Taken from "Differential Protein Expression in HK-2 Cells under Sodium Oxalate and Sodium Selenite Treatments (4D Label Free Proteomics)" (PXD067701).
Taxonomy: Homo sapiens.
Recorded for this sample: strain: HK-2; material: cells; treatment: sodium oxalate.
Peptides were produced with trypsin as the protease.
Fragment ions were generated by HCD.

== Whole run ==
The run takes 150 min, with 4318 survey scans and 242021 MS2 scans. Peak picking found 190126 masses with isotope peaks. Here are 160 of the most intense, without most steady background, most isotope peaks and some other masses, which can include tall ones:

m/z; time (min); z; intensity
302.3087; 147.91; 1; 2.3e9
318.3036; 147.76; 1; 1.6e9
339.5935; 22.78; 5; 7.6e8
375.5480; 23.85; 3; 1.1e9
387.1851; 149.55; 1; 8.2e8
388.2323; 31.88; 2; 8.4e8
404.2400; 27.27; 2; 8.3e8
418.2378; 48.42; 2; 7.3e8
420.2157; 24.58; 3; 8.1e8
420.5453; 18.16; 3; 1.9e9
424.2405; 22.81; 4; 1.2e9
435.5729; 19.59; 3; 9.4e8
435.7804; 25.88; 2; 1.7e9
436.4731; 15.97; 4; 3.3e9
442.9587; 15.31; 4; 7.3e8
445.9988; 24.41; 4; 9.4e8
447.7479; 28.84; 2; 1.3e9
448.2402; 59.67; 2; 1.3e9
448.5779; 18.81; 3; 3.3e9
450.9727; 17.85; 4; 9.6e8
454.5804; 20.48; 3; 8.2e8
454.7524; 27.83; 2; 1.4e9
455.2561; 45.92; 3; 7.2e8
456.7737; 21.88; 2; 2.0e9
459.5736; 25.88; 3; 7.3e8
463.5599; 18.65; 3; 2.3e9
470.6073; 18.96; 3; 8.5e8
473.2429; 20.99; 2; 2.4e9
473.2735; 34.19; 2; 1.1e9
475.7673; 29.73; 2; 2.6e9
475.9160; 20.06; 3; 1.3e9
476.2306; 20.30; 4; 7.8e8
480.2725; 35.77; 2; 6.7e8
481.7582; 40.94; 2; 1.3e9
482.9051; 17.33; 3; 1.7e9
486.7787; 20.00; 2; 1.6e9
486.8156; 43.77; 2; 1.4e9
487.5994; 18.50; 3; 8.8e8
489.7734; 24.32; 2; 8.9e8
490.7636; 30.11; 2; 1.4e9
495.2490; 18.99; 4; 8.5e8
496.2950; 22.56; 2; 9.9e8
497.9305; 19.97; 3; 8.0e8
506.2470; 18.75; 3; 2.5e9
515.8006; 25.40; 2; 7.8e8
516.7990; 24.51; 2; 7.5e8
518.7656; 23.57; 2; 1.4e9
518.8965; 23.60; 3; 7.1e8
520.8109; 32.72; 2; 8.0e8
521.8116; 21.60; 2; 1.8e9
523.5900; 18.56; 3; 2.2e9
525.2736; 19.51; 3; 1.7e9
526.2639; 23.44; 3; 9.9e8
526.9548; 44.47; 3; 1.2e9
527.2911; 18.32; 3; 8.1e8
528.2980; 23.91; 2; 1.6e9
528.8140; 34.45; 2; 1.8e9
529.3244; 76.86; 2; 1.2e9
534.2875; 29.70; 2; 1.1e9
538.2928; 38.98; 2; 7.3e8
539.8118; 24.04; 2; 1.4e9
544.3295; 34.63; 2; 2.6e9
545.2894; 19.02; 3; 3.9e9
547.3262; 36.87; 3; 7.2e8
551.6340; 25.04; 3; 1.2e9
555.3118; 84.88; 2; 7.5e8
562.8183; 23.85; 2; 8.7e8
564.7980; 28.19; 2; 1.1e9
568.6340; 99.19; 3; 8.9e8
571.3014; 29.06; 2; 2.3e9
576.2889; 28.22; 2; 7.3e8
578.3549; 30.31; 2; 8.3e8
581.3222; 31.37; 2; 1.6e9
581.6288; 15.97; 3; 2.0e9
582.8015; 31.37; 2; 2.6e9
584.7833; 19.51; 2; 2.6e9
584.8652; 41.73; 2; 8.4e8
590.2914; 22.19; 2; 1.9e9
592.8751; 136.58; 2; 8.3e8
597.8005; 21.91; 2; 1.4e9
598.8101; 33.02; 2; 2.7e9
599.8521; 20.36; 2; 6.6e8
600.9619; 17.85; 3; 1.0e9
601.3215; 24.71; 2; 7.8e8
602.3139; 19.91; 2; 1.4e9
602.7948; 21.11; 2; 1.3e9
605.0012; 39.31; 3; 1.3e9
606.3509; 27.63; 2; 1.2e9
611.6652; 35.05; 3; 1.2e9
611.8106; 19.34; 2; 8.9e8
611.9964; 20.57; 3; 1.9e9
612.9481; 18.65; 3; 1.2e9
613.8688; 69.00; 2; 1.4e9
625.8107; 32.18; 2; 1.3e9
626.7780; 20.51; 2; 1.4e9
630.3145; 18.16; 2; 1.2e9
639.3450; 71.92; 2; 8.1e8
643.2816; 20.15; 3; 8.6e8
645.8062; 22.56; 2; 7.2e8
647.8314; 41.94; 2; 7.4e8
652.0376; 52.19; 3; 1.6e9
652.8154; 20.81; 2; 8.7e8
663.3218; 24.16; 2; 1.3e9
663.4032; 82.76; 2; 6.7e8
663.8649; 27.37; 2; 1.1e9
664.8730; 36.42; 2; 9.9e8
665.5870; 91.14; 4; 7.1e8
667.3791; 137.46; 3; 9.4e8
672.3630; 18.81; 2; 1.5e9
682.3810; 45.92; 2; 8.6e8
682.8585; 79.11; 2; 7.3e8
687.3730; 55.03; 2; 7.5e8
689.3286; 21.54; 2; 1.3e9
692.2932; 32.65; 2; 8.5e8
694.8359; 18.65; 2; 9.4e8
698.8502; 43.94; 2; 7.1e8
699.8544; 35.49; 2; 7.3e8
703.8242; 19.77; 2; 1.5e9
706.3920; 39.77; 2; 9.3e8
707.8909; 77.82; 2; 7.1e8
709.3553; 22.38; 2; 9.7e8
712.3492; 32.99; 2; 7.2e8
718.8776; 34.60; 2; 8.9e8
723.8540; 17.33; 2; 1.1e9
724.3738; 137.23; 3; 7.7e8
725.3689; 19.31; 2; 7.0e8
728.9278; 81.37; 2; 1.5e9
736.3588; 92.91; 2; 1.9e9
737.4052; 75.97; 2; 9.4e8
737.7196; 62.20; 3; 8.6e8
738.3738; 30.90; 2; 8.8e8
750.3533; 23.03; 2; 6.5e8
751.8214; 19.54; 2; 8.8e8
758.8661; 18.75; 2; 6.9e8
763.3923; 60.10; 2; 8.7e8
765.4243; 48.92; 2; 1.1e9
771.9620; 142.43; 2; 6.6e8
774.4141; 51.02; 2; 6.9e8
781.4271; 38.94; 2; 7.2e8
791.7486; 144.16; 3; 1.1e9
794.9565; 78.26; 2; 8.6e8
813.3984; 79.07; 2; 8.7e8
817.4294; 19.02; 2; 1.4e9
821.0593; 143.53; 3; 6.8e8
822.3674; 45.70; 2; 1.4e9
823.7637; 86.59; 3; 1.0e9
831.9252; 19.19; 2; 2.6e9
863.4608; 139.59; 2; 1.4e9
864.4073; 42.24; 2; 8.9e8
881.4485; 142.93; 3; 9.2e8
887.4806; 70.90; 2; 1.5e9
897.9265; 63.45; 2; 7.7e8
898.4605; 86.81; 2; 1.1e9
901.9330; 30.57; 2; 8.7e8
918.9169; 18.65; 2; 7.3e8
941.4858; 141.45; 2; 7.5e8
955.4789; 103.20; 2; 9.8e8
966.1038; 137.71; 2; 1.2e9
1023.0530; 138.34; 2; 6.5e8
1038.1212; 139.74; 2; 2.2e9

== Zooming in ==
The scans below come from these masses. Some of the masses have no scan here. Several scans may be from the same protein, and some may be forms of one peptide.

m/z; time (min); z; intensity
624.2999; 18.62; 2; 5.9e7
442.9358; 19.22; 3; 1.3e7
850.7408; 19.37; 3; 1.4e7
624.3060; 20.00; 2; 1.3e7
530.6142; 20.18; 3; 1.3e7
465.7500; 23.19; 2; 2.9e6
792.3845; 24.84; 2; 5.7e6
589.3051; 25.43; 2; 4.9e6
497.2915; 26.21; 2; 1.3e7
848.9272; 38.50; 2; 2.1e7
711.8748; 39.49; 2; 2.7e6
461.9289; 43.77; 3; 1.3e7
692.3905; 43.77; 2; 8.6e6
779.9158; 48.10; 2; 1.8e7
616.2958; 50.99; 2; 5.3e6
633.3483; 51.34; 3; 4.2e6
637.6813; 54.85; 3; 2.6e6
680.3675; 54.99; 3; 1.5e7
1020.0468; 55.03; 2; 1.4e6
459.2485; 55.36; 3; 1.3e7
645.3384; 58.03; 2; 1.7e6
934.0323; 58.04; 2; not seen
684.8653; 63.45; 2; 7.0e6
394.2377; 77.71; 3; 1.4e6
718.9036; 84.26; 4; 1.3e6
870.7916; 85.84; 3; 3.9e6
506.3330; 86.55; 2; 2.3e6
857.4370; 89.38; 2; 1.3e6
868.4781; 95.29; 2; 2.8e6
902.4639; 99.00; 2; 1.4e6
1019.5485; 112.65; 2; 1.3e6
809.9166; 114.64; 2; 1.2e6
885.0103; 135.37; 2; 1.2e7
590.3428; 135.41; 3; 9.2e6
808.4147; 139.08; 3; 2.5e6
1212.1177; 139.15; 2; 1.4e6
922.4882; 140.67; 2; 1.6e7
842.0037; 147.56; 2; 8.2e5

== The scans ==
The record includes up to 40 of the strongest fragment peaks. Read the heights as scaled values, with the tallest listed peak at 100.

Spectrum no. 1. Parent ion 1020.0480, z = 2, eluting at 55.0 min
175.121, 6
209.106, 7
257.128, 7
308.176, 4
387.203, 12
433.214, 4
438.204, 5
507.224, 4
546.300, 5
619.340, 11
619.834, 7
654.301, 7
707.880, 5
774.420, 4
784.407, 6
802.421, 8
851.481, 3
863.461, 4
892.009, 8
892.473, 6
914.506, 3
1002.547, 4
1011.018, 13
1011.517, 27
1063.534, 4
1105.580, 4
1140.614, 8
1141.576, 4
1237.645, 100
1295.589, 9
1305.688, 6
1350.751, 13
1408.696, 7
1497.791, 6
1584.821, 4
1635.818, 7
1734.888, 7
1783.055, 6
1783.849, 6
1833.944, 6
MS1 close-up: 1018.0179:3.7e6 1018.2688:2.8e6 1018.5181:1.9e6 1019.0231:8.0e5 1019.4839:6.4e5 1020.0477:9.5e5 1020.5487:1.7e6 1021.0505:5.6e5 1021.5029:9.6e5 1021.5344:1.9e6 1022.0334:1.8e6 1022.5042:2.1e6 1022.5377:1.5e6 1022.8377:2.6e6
Top candidate: QGAPTSFLPPEASQLKPDR [99%]
Source protein: Heterogeneous nuclear ribonucleoprotein U-like protein 1 (HNRNPUL1, Q9BUJ2)
Ion assignments: y1+ 175.121, y3+ 387.203, y8+ 914.506, y10+ 1140.614, y11+ 1237.645, y11++ 619.340, y12+ 1350.751, y13+ 1497.791, y14+ 1584.821, b3+ 257.128, b8+ 802.421, b5-NH3+ 438.204, b8-H2O+ 784.407, b16-NH3+ 1635.818, a8+ 774.420, parent-H2O++ 1011.018, parent-NH3++ 1011.517, internal PTSF 433.214, internal PTSFL 546.300

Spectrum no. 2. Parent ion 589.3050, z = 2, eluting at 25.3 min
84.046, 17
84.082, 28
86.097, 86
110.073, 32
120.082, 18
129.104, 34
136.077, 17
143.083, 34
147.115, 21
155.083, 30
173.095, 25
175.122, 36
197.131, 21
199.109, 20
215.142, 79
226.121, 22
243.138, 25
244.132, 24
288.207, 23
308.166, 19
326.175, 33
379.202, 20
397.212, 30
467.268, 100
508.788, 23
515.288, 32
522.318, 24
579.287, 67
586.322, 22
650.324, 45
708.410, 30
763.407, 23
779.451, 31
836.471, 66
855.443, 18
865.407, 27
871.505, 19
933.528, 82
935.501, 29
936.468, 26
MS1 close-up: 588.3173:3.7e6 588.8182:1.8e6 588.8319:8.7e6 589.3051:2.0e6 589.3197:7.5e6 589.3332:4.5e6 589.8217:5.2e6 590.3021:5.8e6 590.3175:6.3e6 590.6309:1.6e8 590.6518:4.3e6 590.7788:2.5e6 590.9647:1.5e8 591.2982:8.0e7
Top candidate: QLAPYSDDLR [40%]
Source protein: Apolipoprotein A-I (APOA1, P15497, Bos taurus), a common contaminant, if the peptide is right
Ion assignments: y1+ 175.122, y2+ 288.207, y7+ 865.407, immonium Q-NH3 84.046, immonium L/I 86.097, immonium Y 136.077

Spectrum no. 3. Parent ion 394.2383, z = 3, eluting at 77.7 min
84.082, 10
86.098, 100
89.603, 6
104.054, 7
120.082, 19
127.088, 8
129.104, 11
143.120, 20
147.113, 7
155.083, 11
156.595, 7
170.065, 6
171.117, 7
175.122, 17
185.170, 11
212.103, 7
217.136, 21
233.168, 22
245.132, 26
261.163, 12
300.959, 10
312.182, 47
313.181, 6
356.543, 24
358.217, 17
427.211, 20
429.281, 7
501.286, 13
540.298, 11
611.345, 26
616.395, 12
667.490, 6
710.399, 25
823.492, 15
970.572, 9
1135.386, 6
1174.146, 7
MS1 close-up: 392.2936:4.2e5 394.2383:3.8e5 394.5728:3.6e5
Top candidate: LPFLVALDHR [99%]
Source protein: Diacylglycerol lipase-beta (DAGLB, Q8NCG7)
Ion assignments: y1+ 175.122, y2+ 312.182, y2++ 156.595, y3+ 427.211, y4+ 540.298, y6+ 710.399, y7+ 823.492, y8+ 970.572, y9+++ 356.543, b3+ 358.217, internal VA-CO 143.120, internal VA 171.117, internal PF-CO 217.136, internal FL-CO 233.168, internal PF 245.132, internal FL 261.163, immonium L/I 86.098, immonium F 120.082

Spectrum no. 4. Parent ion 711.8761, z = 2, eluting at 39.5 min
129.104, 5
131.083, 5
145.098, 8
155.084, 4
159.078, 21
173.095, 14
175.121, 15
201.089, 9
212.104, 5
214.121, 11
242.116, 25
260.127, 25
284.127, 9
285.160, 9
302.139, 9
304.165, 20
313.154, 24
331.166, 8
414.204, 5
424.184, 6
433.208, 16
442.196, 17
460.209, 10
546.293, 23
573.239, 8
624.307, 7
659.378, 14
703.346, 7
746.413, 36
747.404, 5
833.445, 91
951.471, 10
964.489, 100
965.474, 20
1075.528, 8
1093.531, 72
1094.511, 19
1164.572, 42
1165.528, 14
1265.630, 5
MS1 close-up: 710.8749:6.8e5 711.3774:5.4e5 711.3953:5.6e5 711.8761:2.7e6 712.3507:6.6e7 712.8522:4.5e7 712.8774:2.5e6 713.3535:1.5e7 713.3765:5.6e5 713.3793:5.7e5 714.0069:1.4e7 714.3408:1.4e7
Top candidate: unidentified

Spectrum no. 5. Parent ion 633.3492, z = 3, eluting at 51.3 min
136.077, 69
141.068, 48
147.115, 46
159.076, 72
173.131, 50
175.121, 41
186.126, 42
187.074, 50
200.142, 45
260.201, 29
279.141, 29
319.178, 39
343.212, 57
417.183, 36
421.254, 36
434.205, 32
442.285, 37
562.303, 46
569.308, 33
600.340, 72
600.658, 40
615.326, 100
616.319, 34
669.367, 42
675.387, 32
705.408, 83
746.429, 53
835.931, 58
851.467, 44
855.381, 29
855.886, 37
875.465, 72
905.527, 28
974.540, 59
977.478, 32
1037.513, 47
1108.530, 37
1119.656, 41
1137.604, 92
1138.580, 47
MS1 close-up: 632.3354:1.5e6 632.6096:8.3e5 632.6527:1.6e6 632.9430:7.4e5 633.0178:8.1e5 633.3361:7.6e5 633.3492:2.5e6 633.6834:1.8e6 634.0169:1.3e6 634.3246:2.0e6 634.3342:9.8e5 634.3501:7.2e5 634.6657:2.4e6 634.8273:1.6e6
Top candidate: VKDFATVYVEAIKDSGR [99%]
Source protein: Apolipoprotein A-I (APOA1, P15497, Bos taurus), a common contaminant
Ion assignments: y1+ 175.121, y3+ 319.178, y4+ 434.205, y5+ 562.303, y6+ 675.387, y7+ 746.429, y8+ 875.465, y9+ 974.540, y10+ 1137.604, y10++ 569.308, y12++ 669.367, y15++ 835.931, y4-NH3+ 417.183, immonium Y 136.077

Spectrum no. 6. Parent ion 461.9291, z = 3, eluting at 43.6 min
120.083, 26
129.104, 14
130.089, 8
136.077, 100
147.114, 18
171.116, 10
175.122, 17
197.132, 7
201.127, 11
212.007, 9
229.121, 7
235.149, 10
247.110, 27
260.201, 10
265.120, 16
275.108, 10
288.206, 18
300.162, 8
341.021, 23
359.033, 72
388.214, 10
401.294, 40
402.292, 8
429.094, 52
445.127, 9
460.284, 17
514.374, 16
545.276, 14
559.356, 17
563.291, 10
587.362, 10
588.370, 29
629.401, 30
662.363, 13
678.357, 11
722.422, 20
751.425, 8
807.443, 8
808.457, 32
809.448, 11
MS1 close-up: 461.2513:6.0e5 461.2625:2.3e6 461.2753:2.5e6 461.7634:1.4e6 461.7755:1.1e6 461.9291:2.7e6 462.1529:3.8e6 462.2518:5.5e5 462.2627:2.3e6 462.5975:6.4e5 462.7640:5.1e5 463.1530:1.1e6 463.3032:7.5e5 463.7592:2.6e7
Top candidate: KDFATVYVEAIK [99%]
Source protein: Apolipoprotein A-I (APOA1, P15497, Bos taurus), a common contaminant
Ion assignments: y1+ 147.114, y2+ 260.201, y4+ 460.284, y5+ 559.356, y6+ 722.422, b5+ 563.291, b6+ 662.363, y1-H2O+ 129.104, y1-NH3+ 130.089, b5-H2O+ 545.276, internal VEA 300.162, immonium F 120.083, immonium Y 136.077

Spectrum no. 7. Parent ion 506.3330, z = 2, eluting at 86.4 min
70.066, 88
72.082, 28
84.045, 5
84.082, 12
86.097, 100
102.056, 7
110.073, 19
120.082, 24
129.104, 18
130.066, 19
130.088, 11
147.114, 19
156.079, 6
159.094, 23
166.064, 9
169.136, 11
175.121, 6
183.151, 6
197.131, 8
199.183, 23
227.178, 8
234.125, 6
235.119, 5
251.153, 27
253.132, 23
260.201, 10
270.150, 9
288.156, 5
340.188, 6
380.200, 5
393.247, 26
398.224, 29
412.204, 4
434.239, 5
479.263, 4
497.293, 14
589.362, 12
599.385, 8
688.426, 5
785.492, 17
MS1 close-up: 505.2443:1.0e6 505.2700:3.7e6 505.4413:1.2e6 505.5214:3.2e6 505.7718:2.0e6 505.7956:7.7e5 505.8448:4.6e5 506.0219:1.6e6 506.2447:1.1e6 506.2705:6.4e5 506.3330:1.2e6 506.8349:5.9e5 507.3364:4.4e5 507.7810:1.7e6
Top candidate: LLPVLESLK [99%]
Source protein: Apolipoprotein A-I (APOA1, P15497, Bos taurus), a common contaminant
Ion assignments: y1+ 147.114, y2+ 260.201, y5+ 589.362, y6+ 688.426, y7+ 785.492, y7++ 393.247, b2+ 227.178, y1-H2O+ 129.104, y1-NH3+ 130.088, a2+ 199.183, internal PV-CO 169.136, internal PV 197.131, immonium P 70.066, immonium V 72.082, immonium E-H2O 84.045, immonium K-NH3 84.082, immonium L/I 86.097, immonium E 102.056

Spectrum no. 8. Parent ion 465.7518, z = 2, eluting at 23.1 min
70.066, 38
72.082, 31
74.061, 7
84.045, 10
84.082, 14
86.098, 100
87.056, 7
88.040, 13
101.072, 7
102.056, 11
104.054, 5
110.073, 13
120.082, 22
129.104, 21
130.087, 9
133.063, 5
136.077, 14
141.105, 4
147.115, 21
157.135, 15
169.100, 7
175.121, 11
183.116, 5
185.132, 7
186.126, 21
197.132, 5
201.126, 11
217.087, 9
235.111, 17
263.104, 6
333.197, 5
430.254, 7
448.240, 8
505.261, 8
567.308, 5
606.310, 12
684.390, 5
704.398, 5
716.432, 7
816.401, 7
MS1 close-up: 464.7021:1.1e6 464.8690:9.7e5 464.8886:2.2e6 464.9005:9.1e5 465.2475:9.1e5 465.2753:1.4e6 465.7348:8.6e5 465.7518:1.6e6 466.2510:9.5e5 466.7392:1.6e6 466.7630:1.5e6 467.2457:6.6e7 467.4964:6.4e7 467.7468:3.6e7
Top candidate: NPLTGLC[+57.0215]R [95%]
Source protein: Diacylglycerol lipase-beta (DAGLB, Q8NCG7)
Ion assignments: y1+ 175.121, y3+ 448.240, y4+ 505.261, y5+ 606.310, a1+ 87.056, immonium P 70.066, immonium T 74.061, immonium L/I 86.098

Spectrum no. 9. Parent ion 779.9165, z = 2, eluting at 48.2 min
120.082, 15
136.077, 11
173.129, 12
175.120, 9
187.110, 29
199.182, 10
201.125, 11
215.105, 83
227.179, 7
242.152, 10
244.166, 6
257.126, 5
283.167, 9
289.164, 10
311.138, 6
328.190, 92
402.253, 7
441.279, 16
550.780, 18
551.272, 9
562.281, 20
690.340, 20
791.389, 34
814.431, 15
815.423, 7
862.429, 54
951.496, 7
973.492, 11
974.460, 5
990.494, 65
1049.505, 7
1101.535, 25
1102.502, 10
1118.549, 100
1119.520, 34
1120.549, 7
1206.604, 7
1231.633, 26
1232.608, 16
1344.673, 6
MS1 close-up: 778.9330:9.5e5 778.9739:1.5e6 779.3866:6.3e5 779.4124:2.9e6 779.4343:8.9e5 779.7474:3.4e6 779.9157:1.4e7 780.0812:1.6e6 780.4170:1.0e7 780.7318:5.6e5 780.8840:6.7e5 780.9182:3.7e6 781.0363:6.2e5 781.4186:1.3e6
Top candidate: DVLIQQATQC[+57.0215]LNR [99%]
Source protein: Heterogeneous nuclear ribonucleoprotein U-like protein 1 (HNRNPUL1, Q9BUJ2)
Ion assignments: y1+ 175.120, y2+ 289.164, y3+ 402.253, y4+ 562.281, y5+ 690.340, y6+ 791.389, y7+ 862.429, y8+ 990.494, y9+ 1118.549, y10+ 1231.633, b2+ 215.105, b3+ 328.190, b4+ 441.279, y9-NH3+ 1101.535, y9-H2O++ 550.780, y9-NH3++ 551.272, a2+ 187.110, internal LI-CO 199.182, internal LI 227.179, internal IQ 242.152, internal QQ 257.126

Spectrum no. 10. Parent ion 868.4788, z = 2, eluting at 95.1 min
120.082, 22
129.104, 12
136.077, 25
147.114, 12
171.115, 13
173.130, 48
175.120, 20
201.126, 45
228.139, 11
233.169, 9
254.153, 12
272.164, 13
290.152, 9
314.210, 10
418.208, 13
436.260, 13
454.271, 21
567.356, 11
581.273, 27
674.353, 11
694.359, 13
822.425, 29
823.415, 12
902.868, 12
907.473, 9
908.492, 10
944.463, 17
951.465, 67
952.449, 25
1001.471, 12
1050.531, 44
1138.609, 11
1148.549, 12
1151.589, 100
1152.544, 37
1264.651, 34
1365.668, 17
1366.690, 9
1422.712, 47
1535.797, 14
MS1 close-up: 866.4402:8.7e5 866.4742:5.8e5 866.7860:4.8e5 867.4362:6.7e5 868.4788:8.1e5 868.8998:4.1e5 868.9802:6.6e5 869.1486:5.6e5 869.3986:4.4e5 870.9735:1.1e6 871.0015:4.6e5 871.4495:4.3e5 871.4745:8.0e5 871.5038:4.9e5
Top candidate: SILGTLTVEQIYQDR [99%]
Source protein: Flotillin-2 (FLOT2, Q14254)
Ion assignments: y1+ 175.120, y2+ 290.152, y3+ 418.208, y4+ 581.273, y5+ 694.359, y6+ 822.425, y7+ 951.465, y8+ 1050.531, y9+ 1151.589, y10+ 1264.651, b2+ 201.126, b3+ 314.210, y11-H2O++ 674.353, b5-H2O+ 454.271, b6-H2O+ 567.356, a2+ 173.130, internal LG 171.115, internal LGT-H2O 254.153, internal LGT 272.164, immonium Y 136.077

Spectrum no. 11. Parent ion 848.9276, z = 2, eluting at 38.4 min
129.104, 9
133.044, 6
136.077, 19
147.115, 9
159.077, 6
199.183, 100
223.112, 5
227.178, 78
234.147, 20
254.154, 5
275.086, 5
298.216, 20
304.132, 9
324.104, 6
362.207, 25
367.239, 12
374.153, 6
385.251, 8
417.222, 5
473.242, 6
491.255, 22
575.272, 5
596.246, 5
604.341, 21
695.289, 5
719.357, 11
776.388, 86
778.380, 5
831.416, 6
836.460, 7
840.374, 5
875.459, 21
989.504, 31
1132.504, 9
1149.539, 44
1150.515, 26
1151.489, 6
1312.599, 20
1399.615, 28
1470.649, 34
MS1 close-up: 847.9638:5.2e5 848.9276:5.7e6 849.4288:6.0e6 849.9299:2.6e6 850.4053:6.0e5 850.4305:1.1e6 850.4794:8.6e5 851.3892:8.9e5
Top candidate: LIASYC[+57.0215]NVGDIEGASK [99%]
Source protein: Leucine-rich PPR motif-containing protein, mitochondrial (LRPPRC, P42704)
Ion assignments: y1+ 147.115, y2+ 234.147, y4+ 362.207, y5+ 491.255, y6+ 604.341, y8+ 776.388, y9+ 875.459, y10+ 989.504, y11+ 1149.539, y11++ 575.272, y12+ 1312.599, b2+ 227.178, b3+ 298.216, b4+ 385.251, y1-H2O+ 129.104, y5-H2O+ 473.242, y11-NH3+ 1132.504, b4-H2O+ 367.239, a2+ 199.183, internal AS 159.077, internal C[+57.0215]N 275.086, internal YC[+57.0215] 324.104, internal C[+57.0215]NV 374.153, immonium C(cam) 133.044, immonium Y 136.077

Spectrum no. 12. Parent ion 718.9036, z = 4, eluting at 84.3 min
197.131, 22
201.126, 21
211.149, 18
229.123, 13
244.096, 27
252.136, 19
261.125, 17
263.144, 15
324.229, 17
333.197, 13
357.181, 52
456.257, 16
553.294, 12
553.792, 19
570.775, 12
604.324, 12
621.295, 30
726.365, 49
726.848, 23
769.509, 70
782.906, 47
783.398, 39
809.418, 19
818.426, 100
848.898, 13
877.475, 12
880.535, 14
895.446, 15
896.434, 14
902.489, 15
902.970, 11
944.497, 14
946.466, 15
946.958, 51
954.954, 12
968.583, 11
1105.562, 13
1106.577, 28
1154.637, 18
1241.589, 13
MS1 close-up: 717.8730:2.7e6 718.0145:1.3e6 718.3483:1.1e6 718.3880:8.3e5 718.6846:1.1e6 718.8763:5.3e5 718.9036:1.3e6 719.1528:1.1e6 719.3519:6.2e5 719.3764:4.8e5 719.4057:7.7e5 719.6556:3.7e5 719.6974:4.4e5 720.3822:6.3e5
Top candidate: RPHAEEPGEHTPLLAPATAQPLLLWK [90%]
Source protein: Major facilitator superfamily domain-containing protein 12 (MFSD12, Q6NUT3)
Ion assignments: y2+ 333.197, y6+ 769.509, b10++ 570.775, b11+ 1241.589, b11++ 621.295, b13++ 726.365, b14++ 782.906, b15++ 818.426, y7-NH3+ 880.535, b15-H2O++ 809.418

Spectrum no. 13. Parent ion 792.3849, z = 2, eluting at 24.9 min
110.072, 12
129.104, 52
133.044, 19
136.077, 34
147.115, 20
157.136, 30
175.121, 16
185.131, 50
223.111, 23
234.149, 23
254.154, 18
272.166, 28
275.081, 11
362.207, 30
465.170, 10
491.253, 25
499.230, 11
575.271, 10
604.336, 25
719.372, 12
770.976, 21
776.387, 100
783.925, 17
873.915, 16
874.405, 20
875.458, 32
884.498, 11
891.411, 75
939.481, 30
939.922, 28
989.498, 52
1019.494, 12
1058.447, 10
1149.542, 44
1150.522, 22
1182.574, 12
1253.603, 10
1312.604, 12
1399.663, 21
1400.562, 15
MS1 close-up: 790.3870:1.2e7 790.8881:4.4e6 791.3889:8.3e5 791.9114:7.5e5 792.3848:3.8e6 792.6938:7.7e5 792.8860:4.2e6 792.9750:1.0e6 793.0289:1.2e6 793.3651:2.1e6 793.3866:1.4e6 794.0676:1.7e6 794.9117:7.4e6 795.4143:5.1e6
Compared with scan 11, this peptide measures about 113.09 Da lighter. Shared peaks include scan 11's y5+, y6+, y8+, y9+, y10+, y11+, y11++ and y12+. Shifted by that mass: scan 11's b3+ to 185.131 (b2+ here), b4+ to 272.166 (b3+ here).
Top candidate: IASYC[+57.0215]NVGDIEGASK [99%]
Source protein: Leucine-rich PPR motif-containing protein, mitochondrial (LRPPRC, P42704)
Ion assignments: y1+ 147.115, y2+ 234.149, y4+ 362.207, y5+ 491.253, y6+ 604.336, y7+ 719.372, y8+ 776.387, y9+ 875.458, y10+ 989.498, y11+ 1149.542, y11++ 575.271, y12+ 1312.604, b2+ 185.131, b3+ 272.166, y1-H2O+ 129.104, b3-H2O+ 254.154, a2+ 157.136, immonium C(cam) 133.044, immonium Y 136.077

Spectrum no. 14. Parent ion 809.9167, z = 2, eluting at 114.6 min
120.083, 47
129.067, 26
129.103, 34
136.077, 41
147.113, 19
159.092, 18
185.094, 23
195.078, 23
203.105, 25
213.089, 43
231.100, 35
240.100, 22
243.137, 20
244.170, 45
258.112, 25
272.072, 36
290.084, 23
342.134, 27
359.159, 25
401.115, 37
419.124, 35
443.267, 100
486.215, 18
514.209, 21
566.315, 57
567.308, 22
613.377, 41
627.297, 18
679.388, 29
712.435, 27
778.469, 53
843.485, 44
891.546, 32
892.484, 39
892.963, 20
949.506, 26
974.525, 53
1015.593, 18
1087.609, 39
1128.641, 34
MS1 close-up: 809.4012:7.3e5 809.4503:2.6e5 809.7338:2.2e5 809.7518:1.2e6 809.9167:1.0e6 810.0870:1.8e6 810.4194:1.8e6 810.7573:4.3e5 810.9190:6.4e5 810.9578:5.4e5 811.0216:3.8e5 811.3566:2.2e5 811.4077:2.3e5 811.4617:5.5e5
Top candidate: EC[+57.0215]EILMMVGLPAAGK [99%]
Source protein: Heterogeneous nuclear ribonucleoprotein U-like protein 1 (HNRNPUL1, Q9BUJ2)
Ion assignments: y1+ 147.113, y5+ 443.267, y7+ 613.377, y8+ 712.435, y9+ 843.485, y10+ 974.525, y11+ 1087.609, b2+ 290.084, b3+ 419.124, y1-H2O+ 129.103, b2-H2O+ 272.072, b3-H2O+ 401.115, b4-H2O+ 514.209, b5-H2O+ 627.297

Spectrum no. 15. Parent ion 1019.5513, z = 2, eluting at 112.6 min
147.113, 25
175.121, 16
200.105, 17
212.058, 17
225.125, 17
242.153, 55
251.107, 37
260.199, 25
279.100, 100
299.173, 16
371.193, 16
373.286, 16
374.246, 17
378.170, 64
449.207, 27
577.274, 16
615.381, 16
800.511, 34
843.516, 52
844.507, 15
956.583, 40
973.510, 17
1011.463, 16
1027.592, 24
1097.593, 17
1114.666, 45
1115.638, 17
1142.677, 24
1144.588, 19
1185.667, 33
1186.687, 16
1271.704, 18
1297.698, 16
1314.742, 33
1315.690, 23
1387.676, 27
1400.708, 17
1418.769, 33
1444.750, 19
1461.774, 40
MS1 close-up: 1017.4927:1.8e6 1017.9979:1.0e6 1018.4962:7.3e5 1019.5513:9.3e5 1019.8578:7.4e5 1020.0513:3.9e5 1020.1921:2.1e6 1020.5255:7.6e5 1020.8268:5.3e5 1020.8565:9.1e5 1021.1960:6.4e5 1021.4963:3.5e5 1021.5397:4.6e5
Top candidate: DYVAQFEASALGK[+43.0058]QLNLK [90%]
Source protein: Apolipoprotein A-I (APOA1, P15497, Bos taurus), a common contaminant
Ion assignments: y1+ 147.113, y2+ 260.199, y3+ 374.246, y5+ 615.381, y7+ 843.516, y8+ 956.583, y10+ 1114.666, y12+ 1314.742, b2+ 279.100, b3+ 378.170, b4+ 449.207, b5+ 577.274, b9+ 1011.463, y12-NH3+ 1297.698, a2+ 251.107, internal AQ 200.105, internal QL 242.153, internal VAQ 299.173

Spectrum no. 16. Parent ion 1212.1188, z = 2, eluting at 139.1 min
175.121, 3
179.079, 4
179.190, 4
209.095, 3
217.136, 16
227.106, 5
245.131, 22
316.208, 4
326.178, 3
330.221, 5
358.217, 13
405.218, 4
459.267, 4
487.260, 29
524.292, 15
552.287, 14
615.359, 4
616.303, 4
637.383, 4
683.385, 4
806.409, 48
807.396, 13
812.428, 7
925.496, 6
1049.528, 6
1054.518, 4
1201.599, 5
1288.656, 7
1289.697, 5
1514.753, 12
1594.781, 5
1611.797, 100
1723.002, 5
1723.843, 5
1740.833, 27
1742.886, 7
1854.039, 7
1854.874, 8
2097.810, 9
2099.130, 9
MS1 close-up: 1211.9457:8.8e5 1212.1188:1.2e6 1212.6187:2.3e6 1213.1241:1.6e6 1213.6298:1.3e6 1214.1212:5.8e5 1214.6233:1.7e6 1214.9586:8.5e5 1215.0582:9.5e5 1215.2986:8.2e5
Top candidate: EPVPFIEPPESFEFYAQQLR [99%]
Source protein: Leucine-rich PPR motif-containing protein, mitochondrial (LRPPRC, P42704)
Ion assignments: y1+ 175.121, y5+ 615.359, y7+ 925.496, y8+ 1054.518, y9+ 1201.599, y10+ 1288.656, y12+ 1514.753, y13+ 1611.797, y13++ 806.409, y14+ 1740.833, y17++ 1049.528, b2+ 227.106, b3+ 326.178, b6+ 683.385, b7+ 812.428, y13-NH3+ 1594.781, y14-NH3+ 1723.843, b2-H2O+ 209.095, b4-H2O+ 405.218, b5-H2O+ 552.287, internal PF-CO 217.136, internal PF 245.131, internal PFI 358.217, internal PFIE 487.260

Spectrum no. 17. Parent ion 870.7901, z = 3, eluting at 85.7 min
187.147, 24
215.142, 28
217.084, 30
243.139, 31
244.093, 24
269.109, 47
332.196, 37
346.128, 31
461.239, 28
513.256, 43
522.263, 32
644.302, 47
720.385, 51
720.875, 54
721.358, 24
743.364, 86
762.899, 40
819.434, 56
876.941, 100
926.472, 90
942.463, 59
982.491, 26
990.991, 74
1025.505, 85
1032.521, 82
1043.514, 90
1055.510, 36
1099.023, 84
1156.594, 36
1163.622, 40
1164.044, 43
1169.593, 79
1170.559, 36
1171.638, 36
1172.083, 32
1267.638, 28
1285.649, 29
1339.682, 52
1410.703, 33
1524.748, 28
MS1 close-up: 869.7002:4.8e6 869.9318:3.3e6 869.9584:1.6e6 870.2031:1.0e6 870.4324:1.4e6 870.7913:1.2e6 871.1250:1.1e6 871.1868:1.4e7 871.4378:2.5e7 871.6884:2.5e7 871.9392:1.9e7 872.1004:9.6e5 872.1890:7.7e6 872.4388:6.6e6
Top candidate: HC[+57.0215]AYSLPGVALTLGRQNWHC[+57.0215]LR at M+1 [35%]; else IPC[+57.0215]DSPQSDPVDTPTSTKQRPKR [15%]
Source protein: Serine/threonine-protein phosphatase 4 regulatory subunit 1 (PPP4R1, Q8TF05), if the peptide is right
Ion assignments, taking the likeliest candidate: y10+ 1339.682, y20++ 1156.594, b11+ 1169.593, b14++ 720.875

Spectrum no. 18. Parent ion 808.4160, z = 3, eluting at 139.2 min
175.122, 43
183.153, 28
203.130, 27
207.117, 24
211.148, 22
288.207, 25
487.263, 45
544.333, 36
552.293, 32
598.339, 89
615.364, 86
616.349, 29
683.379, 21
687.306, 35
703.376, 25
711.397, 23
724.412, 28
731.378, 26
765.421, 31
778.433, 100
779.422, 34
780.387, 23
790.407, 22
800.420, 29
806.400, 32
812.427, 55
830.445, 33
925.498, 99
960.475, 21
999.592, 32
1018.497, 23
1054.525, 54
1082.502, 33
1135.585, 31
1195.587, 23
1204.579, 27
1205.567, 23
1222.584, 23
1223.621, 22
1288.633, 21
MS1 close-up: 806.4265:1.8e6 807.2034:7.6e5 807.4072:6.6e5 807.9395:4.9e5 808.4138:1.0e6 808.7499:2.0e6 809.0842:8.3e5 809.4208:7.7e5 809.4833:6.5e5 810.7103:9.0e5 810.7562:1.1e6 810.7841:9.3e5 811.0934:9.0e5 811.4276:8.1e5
The same neutral mass as scan 16, at another charge and at about the same time. The peaks in common include that scan's b6+, b7+, y1+, y5+, y7+, y8+, y10+ and y13++.
Top candidate: EPVPFIEPPESFEFYAQQLR [99%]
Source protein: Leucine-rich PPR motif-containing protein, mitochondrial (LRPPRC, P42704)
Ion assignments: y1+ 175.122, y2+ 288.207, y4+ 544.333, y5+ 615.364, y6+ 778.433, y7+ 925.498, y8+ 1054.525, y10+ 1288.633, y13++ 806.400, b6+ 683.379, b7+ 812.427, b10+ 1135.585, b11+ 1222.584, y5-NH3+ 598.339, b5-H2O+ 552.293, b11-H2O+ 1204.579, internal PFIE 487.263, internal PPESFE 687.306

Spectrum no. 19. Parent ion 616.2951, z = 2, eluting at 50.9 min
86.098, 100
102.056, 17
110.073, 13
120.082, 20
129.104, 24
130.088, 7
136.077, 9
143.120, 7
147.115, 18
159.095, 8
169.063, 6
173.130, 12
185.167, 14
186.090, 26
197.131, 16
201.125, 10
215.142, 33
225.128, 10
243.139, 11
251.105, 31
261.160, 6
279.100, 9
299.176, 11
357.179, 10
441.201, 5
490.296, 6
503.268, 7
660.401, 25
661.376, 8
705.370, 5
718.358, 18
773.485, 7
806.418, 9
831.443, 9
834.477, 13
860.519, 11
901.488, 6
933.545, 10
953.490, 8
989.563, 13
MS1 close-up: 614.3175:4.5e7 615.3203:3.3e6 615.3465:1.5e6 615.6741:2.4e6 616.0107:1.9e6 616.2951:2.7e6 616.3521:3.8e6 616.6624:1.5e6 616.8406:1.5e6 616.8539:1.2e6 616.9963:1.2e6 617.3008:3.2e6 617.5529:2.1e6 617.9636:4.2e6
Top candidate: DYFTQAMEVK [90%]
Source protein: Leucine-rich PPR motif-containing protein, mitochondrial (LRPPRC, P42704)
Ion assignments: y1+ 147.115, y6+ 705.370, y7+ 806.418, y8+ 953.490, b2+ 279.100, y1-H2O+ 129.104, y1-NH3+ 130.088, a2+ 251.105, immonium E 102.056, immonium F 120.082, immonium Y 136.077

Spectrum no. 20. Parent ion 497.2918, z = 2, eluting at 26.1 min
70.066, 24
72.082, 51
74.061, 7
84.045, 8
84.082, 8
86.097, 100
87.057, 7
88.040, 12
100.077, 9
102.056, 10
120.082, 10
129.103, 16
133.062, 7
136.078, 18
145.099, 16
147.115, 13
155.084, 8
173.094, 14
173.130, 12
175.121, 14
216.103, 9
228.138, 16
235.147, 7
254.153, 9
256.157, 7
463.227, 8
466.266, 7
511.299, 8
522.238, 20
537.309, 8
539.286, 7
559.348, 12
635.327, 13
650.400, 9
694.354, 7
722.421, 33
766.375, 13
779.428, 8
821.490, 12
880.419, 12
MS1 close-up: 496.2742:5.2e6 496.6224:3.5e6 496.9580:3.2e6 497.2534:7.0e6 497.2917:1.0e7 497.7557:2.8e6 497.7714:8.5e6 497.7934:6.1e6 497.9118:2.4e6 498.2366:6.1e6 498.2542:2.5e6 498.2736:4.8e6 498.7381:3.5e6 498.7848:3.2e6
Compared with scan 6, this peptide measures about 390.20 Da lighter. The peaks in common include that scan's y1+, y5+ and y6+. Moved by the same mass: scan 6's b5+ to 173.094 (b2+ here).
Top candidate: ATVYVEAIK [99%]
Source protein: Apolipoprotein A-I (APOA1, P15497, Bos taurus), a common contaminant
Ion assignments: y1+ 147.115, y5+ 559.348, y6+ 722.421, y7+ 821.490, b2+ 173.094, y1-H2O+ 129.103, b2-H2O+ 155.084, b3-H2O+ 254.153, a2+ 145.099, internal YVEA 463.227, immonium V 72.082, immonium T 74.061, immonium E-H2O 84.045, immonium K-NH3 84.082, immonium L/I 86.097, immonium E 102.056, immonium Y 136.078

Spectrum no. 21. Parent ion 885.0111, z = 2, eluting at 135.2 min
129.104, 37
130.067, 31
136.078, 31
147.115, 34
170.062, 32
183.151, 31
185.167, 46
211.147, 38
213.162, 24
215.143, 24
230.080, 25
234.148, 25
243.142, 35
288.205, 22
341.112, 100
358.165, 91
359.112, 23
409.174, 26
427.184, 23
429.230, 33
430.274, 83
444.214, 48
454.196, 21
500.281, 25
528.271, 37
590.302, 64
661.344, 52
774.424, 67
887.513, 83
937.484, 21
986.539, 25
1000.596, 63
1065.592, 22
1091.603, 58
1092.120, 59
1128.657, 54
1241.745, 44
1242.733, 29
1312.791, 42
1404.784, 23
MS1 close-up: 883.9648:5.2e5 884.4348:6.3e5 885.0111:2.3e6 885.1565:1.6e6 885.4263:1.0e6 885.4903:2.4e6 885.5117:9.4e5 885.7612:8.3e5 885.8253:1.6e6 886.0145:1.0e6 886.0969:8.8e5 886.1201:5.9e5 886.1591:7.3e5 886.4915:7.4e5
Top candidate: LEDVALQILLAC[+57.0215]PVSK [99%]
Source protein: Leucine-rich PPR motif-containing protein, mitochondrial (LRPPRC, P42704)
Ion assignments: y1+ 147.115, y2+ 234.148, y4+ 430.274, y5+ 590.302, y6+ 661.344, y7+ 774.424, y8+ 887.513, y9+ 1000.596, y10+ 1128.657, y11+ 1241.745, y12+ 1312.791, b3+ 358.165, b5+ 528.271, y1-H2O+ 129.104, a2+ 215.143, a5+ 500.281

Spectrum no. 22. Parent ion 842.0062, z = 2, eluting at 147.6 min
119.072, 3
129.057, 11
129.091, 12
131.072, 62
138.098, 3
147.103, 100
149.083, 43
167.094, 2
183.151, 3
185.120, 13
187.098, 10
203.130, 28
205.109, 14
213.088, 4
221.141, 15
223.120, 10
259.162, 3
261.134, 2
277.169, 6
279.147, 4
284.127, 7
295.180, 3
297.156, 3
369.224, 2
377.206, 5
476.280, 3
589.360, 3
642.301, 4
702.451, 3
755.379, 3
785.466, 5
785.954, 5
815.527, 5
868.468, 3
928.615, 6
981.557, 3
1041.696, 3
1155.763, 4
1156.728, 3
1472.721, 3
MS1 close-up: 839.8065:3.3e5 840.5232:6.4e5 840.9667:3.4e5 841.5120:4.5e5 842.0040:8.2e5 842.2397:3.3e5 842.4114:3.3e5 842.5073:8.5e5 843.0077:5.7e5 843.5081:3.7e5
Top candidate: IPDAMNLILLLVTEK [90%]
Source protein: Leucine-rich PPR motif-containing protein, mitochondrial (LRPPRC, P42704)
Ion assignments: y3+ 377.206, y4+ 476.280, y5+ 589.360, y6+ 702.451, y7+ 815.527, y8+ 928.615, y9+ 1041.696, y10+ 1155.763, y14++ 785.466, b6+ 642.301, b7+ 755.379, b8+ 868.468, b9+ 981.557, a2+ 183.151

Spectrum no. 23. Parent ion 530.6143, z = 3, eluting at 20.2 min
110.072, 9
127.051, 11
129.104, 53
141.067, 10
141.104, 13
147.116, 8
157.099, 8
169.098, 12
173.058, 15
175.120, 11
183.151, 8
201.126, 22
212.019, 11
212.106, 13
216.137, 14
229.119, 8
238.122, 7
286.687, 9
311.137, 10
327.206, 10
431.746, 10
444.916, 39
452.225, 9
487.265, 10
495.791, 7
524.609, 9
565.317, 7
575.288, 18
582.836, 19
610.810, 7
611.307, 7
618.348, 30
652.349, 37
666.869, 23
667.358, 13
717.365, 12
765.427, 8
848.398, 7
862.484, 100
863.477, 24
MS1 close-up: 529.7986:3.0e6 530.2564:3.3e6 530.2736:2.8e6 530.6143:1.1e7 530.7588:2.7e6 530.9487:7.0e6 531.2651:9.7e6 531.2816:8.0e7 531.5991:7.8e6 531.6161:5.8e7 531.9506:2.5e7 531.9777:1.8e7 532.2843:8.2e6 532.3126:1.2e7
Top candidate: QQLAPYSDDLRQR [90%]
Source protein: Apolipoprotein A-I (APOA1, P15497, Bos taurus), a common contaminant
Ion assignments: y1+ 175.120, y4++ 286.687, y9++ 575.288, y10++ 610.810, y11++ 667.358, parent-H2O+++ 524.609, y10++ iso1 611.307

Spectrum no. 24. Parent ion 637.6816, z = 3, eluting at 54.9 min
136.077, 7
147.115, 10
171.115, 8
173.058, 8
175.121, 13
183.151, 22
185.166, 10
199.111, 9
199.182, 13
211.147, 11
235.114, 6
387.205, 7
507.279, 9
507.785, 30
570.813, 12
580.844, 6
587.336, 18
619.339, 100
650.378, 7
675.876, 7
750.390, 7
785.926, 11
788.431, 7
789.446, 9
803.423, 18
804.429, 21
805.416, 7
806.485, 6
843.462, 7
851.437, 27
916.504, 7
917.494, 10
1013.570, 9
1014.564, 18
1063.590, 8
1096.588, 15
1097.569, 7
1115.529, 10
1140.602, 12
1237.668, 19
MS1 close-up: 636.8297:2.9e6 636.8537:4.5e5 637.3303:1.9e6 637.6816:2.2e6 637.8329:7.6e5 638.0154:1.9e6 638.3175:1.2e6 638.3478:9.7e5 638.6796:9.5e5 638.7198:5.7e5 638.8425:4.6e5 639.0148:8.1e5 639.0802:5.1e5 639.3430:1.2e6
Against scan 1, the neutral mass is about 128.06 Da lighter. Shared peaks include scan 1's y1+, y3+, y10+, y11+ and y11++.
Top candidate: GAPTSFLPPEASQLKPDR [90%]
Source protein: Heterogeneous nuclear ribonucleoprotein U-like protein 1 (HNRNPUL1, Q9BUJ2)
Ion assignments: y1+ 175.121, y3+ 387.205, y7+ 843.462, y10+ 1140.602, y10++ 570.813, y11+ 1237.668, y11++ 619.339, y12++ 675.876

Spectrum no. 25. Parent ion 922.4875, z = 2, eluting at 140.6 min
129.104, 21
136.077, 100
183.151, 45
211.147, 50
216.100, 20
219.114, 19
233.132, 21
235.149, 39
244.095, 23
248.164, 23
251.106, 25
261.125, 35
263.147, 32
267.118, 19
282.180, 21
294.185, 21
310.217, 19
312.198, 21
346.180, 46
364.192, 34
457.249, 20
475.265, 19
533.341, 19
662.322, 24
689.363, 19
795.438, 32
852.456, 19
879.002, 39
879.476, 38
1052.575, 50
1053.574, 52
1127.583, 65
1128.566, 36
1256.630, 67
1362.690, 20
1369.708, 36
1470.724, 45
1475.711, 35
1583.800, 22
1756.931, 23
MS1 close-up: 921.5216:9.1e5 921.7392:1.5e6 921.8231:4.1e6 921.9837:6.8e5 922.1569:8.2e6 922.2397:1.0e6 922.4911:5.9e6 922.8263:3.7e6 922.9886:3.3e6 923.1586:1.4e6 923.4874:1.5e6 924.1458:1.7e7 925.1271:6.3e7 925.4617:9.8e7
Top candidate: YPLTIEGFAYLWSGAR [90%]
Source protein: Heterogeneous nuclear ribonucleoprotein U-like protein 1 (HNRNPUL1, Q9BUJ2)
Ion assignments: y6+ 689.363, y7+ 852.456, y10+ 1127.583, y11+ 1256.630, y12+ 1369.708, y13+ 1470.724, y14+ 1583.800, b2+ 261.125, b4+ 475.265, b4-H2O+ 457.249, a2+ 233.132, internal SGA 216.100, immonium Y 136.077

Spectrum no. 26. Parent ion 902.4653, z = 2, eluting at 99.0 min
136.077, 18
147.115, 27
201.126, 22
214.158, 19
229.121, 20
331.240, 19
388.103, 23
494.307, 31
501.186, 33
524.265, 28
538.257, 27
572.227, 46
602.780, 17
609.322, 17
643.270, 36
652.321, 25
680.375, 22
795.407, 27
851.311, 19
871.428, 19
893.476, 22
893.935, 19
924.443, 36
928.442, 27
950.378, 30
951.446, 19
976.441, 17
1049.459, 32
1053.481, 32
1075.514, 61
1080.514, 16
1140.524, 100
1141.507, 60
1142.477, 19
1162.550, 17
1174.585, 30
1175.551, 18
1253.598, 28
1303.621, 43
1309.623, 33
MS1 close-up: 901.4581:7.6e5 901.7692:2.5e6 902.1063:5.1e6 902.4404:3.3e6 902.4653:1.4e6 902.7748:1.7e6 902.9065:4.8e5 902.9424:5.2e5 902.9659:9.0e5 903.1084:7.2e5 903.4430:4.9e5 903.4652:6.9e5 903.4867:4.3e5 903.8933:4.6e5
Top candidate: QLGPVTQEFWDNLEK [55%]
Source protein: Apolipoprotein A-I (APOA1, P15497, Bos taurus), a common contaminant, if the peptide is right
Ion assignments: y1+ 147.115, y7+ 951.446, y8+ 1080.514, y10+ 1309.623, a2+ 214.158, parent-NH3++ 893.935

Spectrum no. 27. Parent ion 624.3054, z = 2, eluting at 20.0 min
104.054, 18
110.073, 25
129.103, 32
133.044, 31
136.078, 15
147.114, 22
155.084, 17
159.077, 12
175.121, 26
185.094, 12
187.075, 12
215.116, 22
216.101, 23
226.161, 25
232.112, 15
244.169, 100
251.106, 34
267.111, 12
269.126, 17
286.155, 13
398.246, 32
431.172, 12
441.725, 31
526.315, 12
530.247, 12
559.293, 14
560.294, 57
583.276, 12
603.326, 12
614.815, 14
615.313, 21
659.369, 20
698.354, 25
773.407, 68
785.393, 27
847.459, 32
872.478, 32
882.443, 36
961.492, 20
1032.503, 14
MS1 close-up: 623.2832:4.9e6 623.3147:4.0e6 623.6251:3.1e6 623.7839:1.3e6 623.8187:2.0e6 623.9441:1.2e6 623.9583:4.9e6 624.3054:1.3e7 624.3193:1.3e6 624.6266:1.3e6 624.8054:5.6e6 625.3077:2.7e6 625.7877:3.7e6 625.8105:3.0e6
Top candidate: GGTC[+57.0215]VNVGC[+57.0215]VPK [99%]
Source protein: Glutathione reductase, mitochondrial (GSR, P00390)
Ion assignments: y1+ 147.114, y2+ 244.169, y5+ 560.294, y6+ 659.369, y7+ 773.407, y8+ 872.478, y9+ 1032.503, b3+ 216.101, y1-H2O+ 129.103, immonium C(cam) 133.044

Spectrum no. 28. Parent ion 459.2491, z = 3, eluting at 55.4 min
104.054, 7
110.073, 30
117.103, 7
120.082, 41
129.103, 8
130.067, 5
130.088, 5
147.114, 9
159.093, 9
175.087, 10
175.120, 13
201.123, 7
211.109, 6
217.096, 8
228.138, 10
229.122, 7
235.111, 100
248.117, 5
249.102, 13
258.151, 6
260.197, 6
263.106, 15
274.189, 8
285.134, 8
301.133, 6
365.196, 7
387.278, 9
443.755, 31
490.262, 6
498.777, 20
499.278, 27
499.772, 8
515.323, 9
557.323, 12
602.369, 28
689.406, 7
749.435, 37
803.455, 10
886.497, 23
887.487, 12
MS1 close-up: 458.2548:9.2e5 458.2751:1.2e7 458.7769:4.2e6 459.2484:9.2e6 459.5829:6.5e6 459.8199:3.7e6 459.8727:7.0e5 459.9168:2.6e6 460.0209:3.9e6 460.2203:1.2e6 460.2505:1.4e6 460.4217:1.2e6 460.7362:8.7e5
Top candidate: DFVQHFSQIVR [99%]
Source protein: Farnesyl pyrophosphate synthase (FDPS, P14324)
Ion assignments: y1+ 175.120, y2+ 274.189, y3+ 387.278, y5+ 602.369, y6+ 749.435, y7+ 886.497, y7++ 443.755, y9++ 557.323, b2+ 263.106, y8-H2O++ 498.777, y8-NH3++ 499.278, a2+ 235.111, internal VQ 228.138, internal VQH 365.196, immonium H 110.073, immonium F 120.082

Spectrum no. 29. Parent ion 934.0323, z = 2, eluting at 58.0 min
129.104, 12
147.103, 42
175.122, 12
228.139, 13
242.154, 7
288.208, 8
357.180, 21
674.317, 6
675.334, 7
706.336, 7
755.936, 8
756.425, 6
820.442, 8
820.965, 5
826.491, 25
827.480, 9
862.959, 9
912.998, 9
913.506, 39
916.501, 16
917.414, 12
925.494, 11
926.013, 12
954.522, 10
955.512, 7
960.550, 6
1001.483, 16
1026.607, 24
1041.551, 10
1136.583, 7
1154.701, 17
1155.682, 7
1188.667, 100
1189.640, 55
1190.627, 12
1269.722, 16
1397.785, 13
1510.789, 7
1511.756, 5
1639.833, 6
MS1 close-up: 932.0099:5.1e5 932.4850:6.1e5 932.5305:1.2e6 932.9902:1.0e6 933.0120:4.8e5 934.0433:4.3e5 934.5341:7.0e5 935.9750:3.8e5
Top candidate: VQELQDKLSPLAQELR [99%]
Source protein: Apolipoprotein A-I (APOA1, P15497, Bos taurus), a common contaminant
Ion assignments: y1+ 175.122, y2+ 288.208, y7+ 826.491, y8+ 913.506, y9+ 1026.607, y10+ 1154.701, y11+ 1269.722, y12+ 1397.785, y13++ 755.936, y14++ 820.442, b2+ 228.139, b3+ 357.180, b8+ 954.522, b9+ 1041.551, parent-NH3++ 925.494

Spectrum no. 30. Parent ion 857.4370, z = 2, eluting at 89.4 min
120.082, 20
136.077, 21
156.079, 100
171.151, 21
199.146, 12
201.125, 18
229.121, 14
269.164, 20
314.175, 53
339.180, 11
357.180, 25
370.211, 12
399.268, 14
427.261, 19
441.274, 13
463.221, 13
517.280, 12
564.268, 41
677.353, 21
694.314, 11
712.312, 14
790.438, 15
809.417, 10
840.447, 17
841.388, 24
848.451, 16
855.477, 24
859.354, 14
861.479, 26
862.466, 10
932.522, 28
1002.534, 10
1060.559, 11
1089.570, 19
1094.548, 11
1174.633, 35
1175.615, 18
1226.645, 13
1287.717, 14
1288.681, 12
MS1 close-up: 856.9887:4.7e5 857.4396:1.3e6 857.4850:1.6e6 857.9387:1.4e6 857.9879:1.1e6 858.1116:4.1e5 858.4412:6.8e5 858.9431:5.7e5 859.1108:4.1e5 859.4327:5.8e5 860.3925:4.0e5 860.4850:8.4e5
Top candidate: EVQMHSFPLQFTLH [99%]
Source protein: Leucine-rich PPR motif-containing protein, mitochondrial (LRPPRC, P42704)
Ion assignments: y1+ 156.079, y2+ 269.164, y3+ 370.211, y4+ 517.280, y7+ 855.477, y8+ 1002.534, y9+ 1089.570, y10+ 1226.645, b2+ 229.121, b3+ 357.180, b6+ 712.312, b6-H2O+ 694.314, b7-H2O+ 841.388, a2+ 201.125, immonium F 120.082

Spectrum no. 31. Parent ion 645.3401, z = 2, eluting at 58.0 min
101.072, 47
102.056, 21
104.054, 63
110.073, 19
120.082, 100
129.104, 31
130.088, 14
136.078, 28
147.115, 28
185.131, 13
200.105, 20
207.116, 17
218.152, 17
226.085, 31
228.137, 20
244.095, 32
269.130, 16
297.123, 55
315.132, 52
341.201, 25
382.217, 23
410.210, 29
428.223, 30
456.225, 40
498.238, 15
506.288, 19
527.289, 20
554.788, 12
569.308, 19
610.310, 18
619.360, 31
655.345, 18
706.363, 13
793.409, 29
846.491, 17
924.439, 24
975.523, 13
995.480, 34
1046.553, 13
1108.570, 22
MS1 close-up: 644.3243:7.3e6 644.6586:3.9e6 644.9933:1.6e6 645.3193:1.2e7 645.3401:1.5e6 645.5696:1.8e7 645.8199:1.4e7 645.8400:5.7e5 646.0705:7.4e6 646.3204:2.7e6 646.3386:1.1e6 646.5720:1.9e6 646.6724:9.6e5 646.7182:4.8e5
Top candidate: ENAENILTVMR [60%]
Source protein: Leucine-rich PPR motif-containing protein, mitochondrial (LRPPRC, P42704), if the peptide is right
Ion assignments: y5+ 619.360, y7+ 846.491, y8+ 975.523, y9+ 1046.553, b2+ 244.095, b3+ 315.132, b2-H2O+ 226.085, b3-H2O+ 297.123, a1+ 102.056, immonium M 104.054

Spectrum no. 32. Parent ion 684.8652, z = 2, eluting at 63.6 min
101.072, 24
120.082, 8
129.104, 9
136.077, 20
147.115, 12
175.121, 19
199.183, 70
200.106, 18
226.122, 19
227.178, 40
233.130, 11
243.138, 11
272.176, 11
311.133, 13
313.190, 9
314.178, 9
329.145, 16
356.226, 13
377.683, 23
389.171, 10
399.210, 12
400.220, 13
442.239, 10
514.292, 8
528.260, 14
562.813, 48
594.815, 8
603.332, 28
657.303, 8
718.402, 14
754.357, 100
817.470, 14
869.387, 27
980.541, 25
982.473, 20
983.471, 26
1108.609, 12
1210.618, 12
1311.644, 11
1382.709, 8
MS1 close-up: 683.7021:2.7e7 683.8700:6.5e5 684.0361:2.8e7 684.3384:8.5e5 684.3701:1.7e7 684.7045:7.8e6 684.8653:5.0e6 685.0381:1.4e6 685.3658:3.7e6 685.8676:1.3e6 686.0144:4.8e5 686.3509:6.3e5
Top candidate: YPQYVSEILEK [99%]
Source protein: Leucine-rich PPR motif-containing protein, mitochondrial (LRPPRC, P42704)
Ion assignments: y1+ 147.115, y6+ 718.402, y7+ 817.470, y8+ 980.541, y9+ 1108.609, y10++ 603.332, y1-H2O+ 129.104, y10-NH3++ 594.815, a2+ 233.130, immonium Q 101.072, immonium Y 136.077

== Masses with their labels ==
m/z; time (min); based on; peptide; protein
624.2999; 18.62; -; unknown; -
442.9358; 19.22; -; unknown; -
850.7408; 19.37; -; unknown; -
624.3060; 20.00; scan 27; GGTC[+57.0215]VNVGC[+57.0215]VPK; GSR
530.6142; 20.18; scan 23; QQLAPYSDDLRQR; APOA1 of Bos taurus, a contaminant
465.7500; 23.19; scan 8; NPLTGLC[+57.0215]R; DAGLB
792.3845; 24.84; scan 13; IASYC[+57.0215]NVGDIEGASK; LRPPRC
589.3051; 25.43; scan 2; QLAPYSDDLR (only a guess); APOA1 of Bos taurus, a contaminant, if the peptide is right
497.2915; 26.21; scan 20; ATVYVEAIK; APOA1 of Bos taurus, a contaminant
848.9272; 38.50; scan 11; LIASYC[+57.0215]NVGDIEGASK; LRPPRC
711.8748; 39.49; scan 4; unknown; -
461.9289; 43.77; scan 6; KDFATVYVEAIK; APOA1 of Bos taurus, a contaminant
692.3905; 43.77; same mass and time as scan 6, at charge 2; KDFATVYVEAIK; APOA1 of Bos taurus, a contaminant
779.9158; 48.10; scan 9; DVLIQQATQC[+57.0215]LNR; HNRNPUL1
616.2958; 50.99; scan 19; DYFTQAMEVK; LRPPRC
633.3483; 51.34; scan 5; VKDFATVYVEAIKDSGR; APOA1 of Bos taurus, a contaminant
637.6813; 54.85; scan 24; GAPTSFLPPEASQLKPDR; HNRNPUL1
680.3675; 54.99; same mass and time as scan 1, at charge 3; QGAPTSFLPPEASQLKPDR; HNRNPUL1
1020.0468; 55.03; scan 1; QGAPTSFLPPEASQLKPDR; HNRNPUL1
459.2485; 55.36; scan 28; DFVQHFSQIVR; FDPS
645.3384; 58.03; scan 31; ENAENILTVMR (uncertain); LRPPRC, if the peptide is right
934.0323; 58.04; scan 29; VQELQDKLSPLAQELR; APOA1 of Bos taurus, a contaminant
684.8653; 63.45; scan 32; YPQYVSEILEK; LRPPRC
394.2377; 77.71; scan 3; LPFLVALDHR; DAGLB
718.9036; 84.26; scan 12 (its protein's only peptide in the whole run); RPHAEEPGEHTPLLAPATAQPLLLWK; MFSD12 (rests on one peptide)
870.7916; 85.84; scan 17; HC[+57.0215]AYSLPGVALTLGRQNWHC[+57.0215]LR at M+1 (only a guess); PPP4R1, if the peptide is right
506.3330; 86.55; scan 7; LLPVLESLK; APOA1 of Bos taurus, a contaminant
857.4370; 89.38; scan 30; EVQMHSFPLQFTLH; LRPPRC
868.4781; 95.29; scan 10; SILGTLTVEQIYQDR; FLOT2
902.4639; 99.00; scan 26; QLGPVTQEFWDNLEK (uncertain); APOA1 of Bos taurus, a contaminant, if the peptide is right
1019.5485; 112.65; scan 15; DYVAQFEASALGK[+43.0058]QLNLK; APOA1 of Bos taurus, a contaminant
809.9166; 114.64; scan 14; EC[+57.0215]EILMMVGLPAAGK; HNRNPUL1
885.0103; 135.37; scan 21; LEDVALQILLAC[+57.0215]PVSK; LRPPRC
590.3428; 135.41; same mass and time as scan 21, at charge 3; LEDVALQILLAC[+57.0215]PVSK; LRPPRC
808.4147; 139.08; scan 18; EPVPFIEPPESFEFYAQQLR; LRPPRC
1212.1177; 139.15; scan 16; EPVPFIEPPESFEFYAQQLR; LRPPRC
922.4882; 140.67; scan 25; YPLTIEGFAYLWSGAR; HNRNPUL1
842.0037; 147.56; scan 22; IPDAMNLILLLVTEK; LRPPRC

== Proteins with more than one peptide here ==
- Scans 1, 9, 14, 24 and 25: 5 peptides of Heterogeneous nuclear ribonucleoprotein U-like protein 1 (HNRNPUL1, Q9BUJ2). These scans cover residues 147-165, 232-247, 420-434 and 478-490 of its 856 residues.
- Scans 3 and 8: 2 peptides of Diacylglycerol lipase-beta (DAGLB, Q8NCG7). These scans cover residues 298-305 and 356-365 of its 672 residues.
- Scans 5, 6, 7, 15, 20, 23 and 29: 7 peptides of Apolipoprotein A-I (APOA1, P15497, Bos taurus), a common contaminant. These scans cover residues 34-68, 157-172, 184-196 and 240-248 of its 265 residues. Scans 2 and 26 may belong here too.
- Scans 11, 13, 16, 18, 19, 21, 22, 30 and 32: 8 peptides of Leucine-rich PPR motif-containing protein, mitochondrial (LRPPRC, P42704). These scans cover residues 203-218, 317-327, 335-365, 399-412, 1081-1090 and 1368-1387 of its 1394 residues. Scan 31 may belong here too.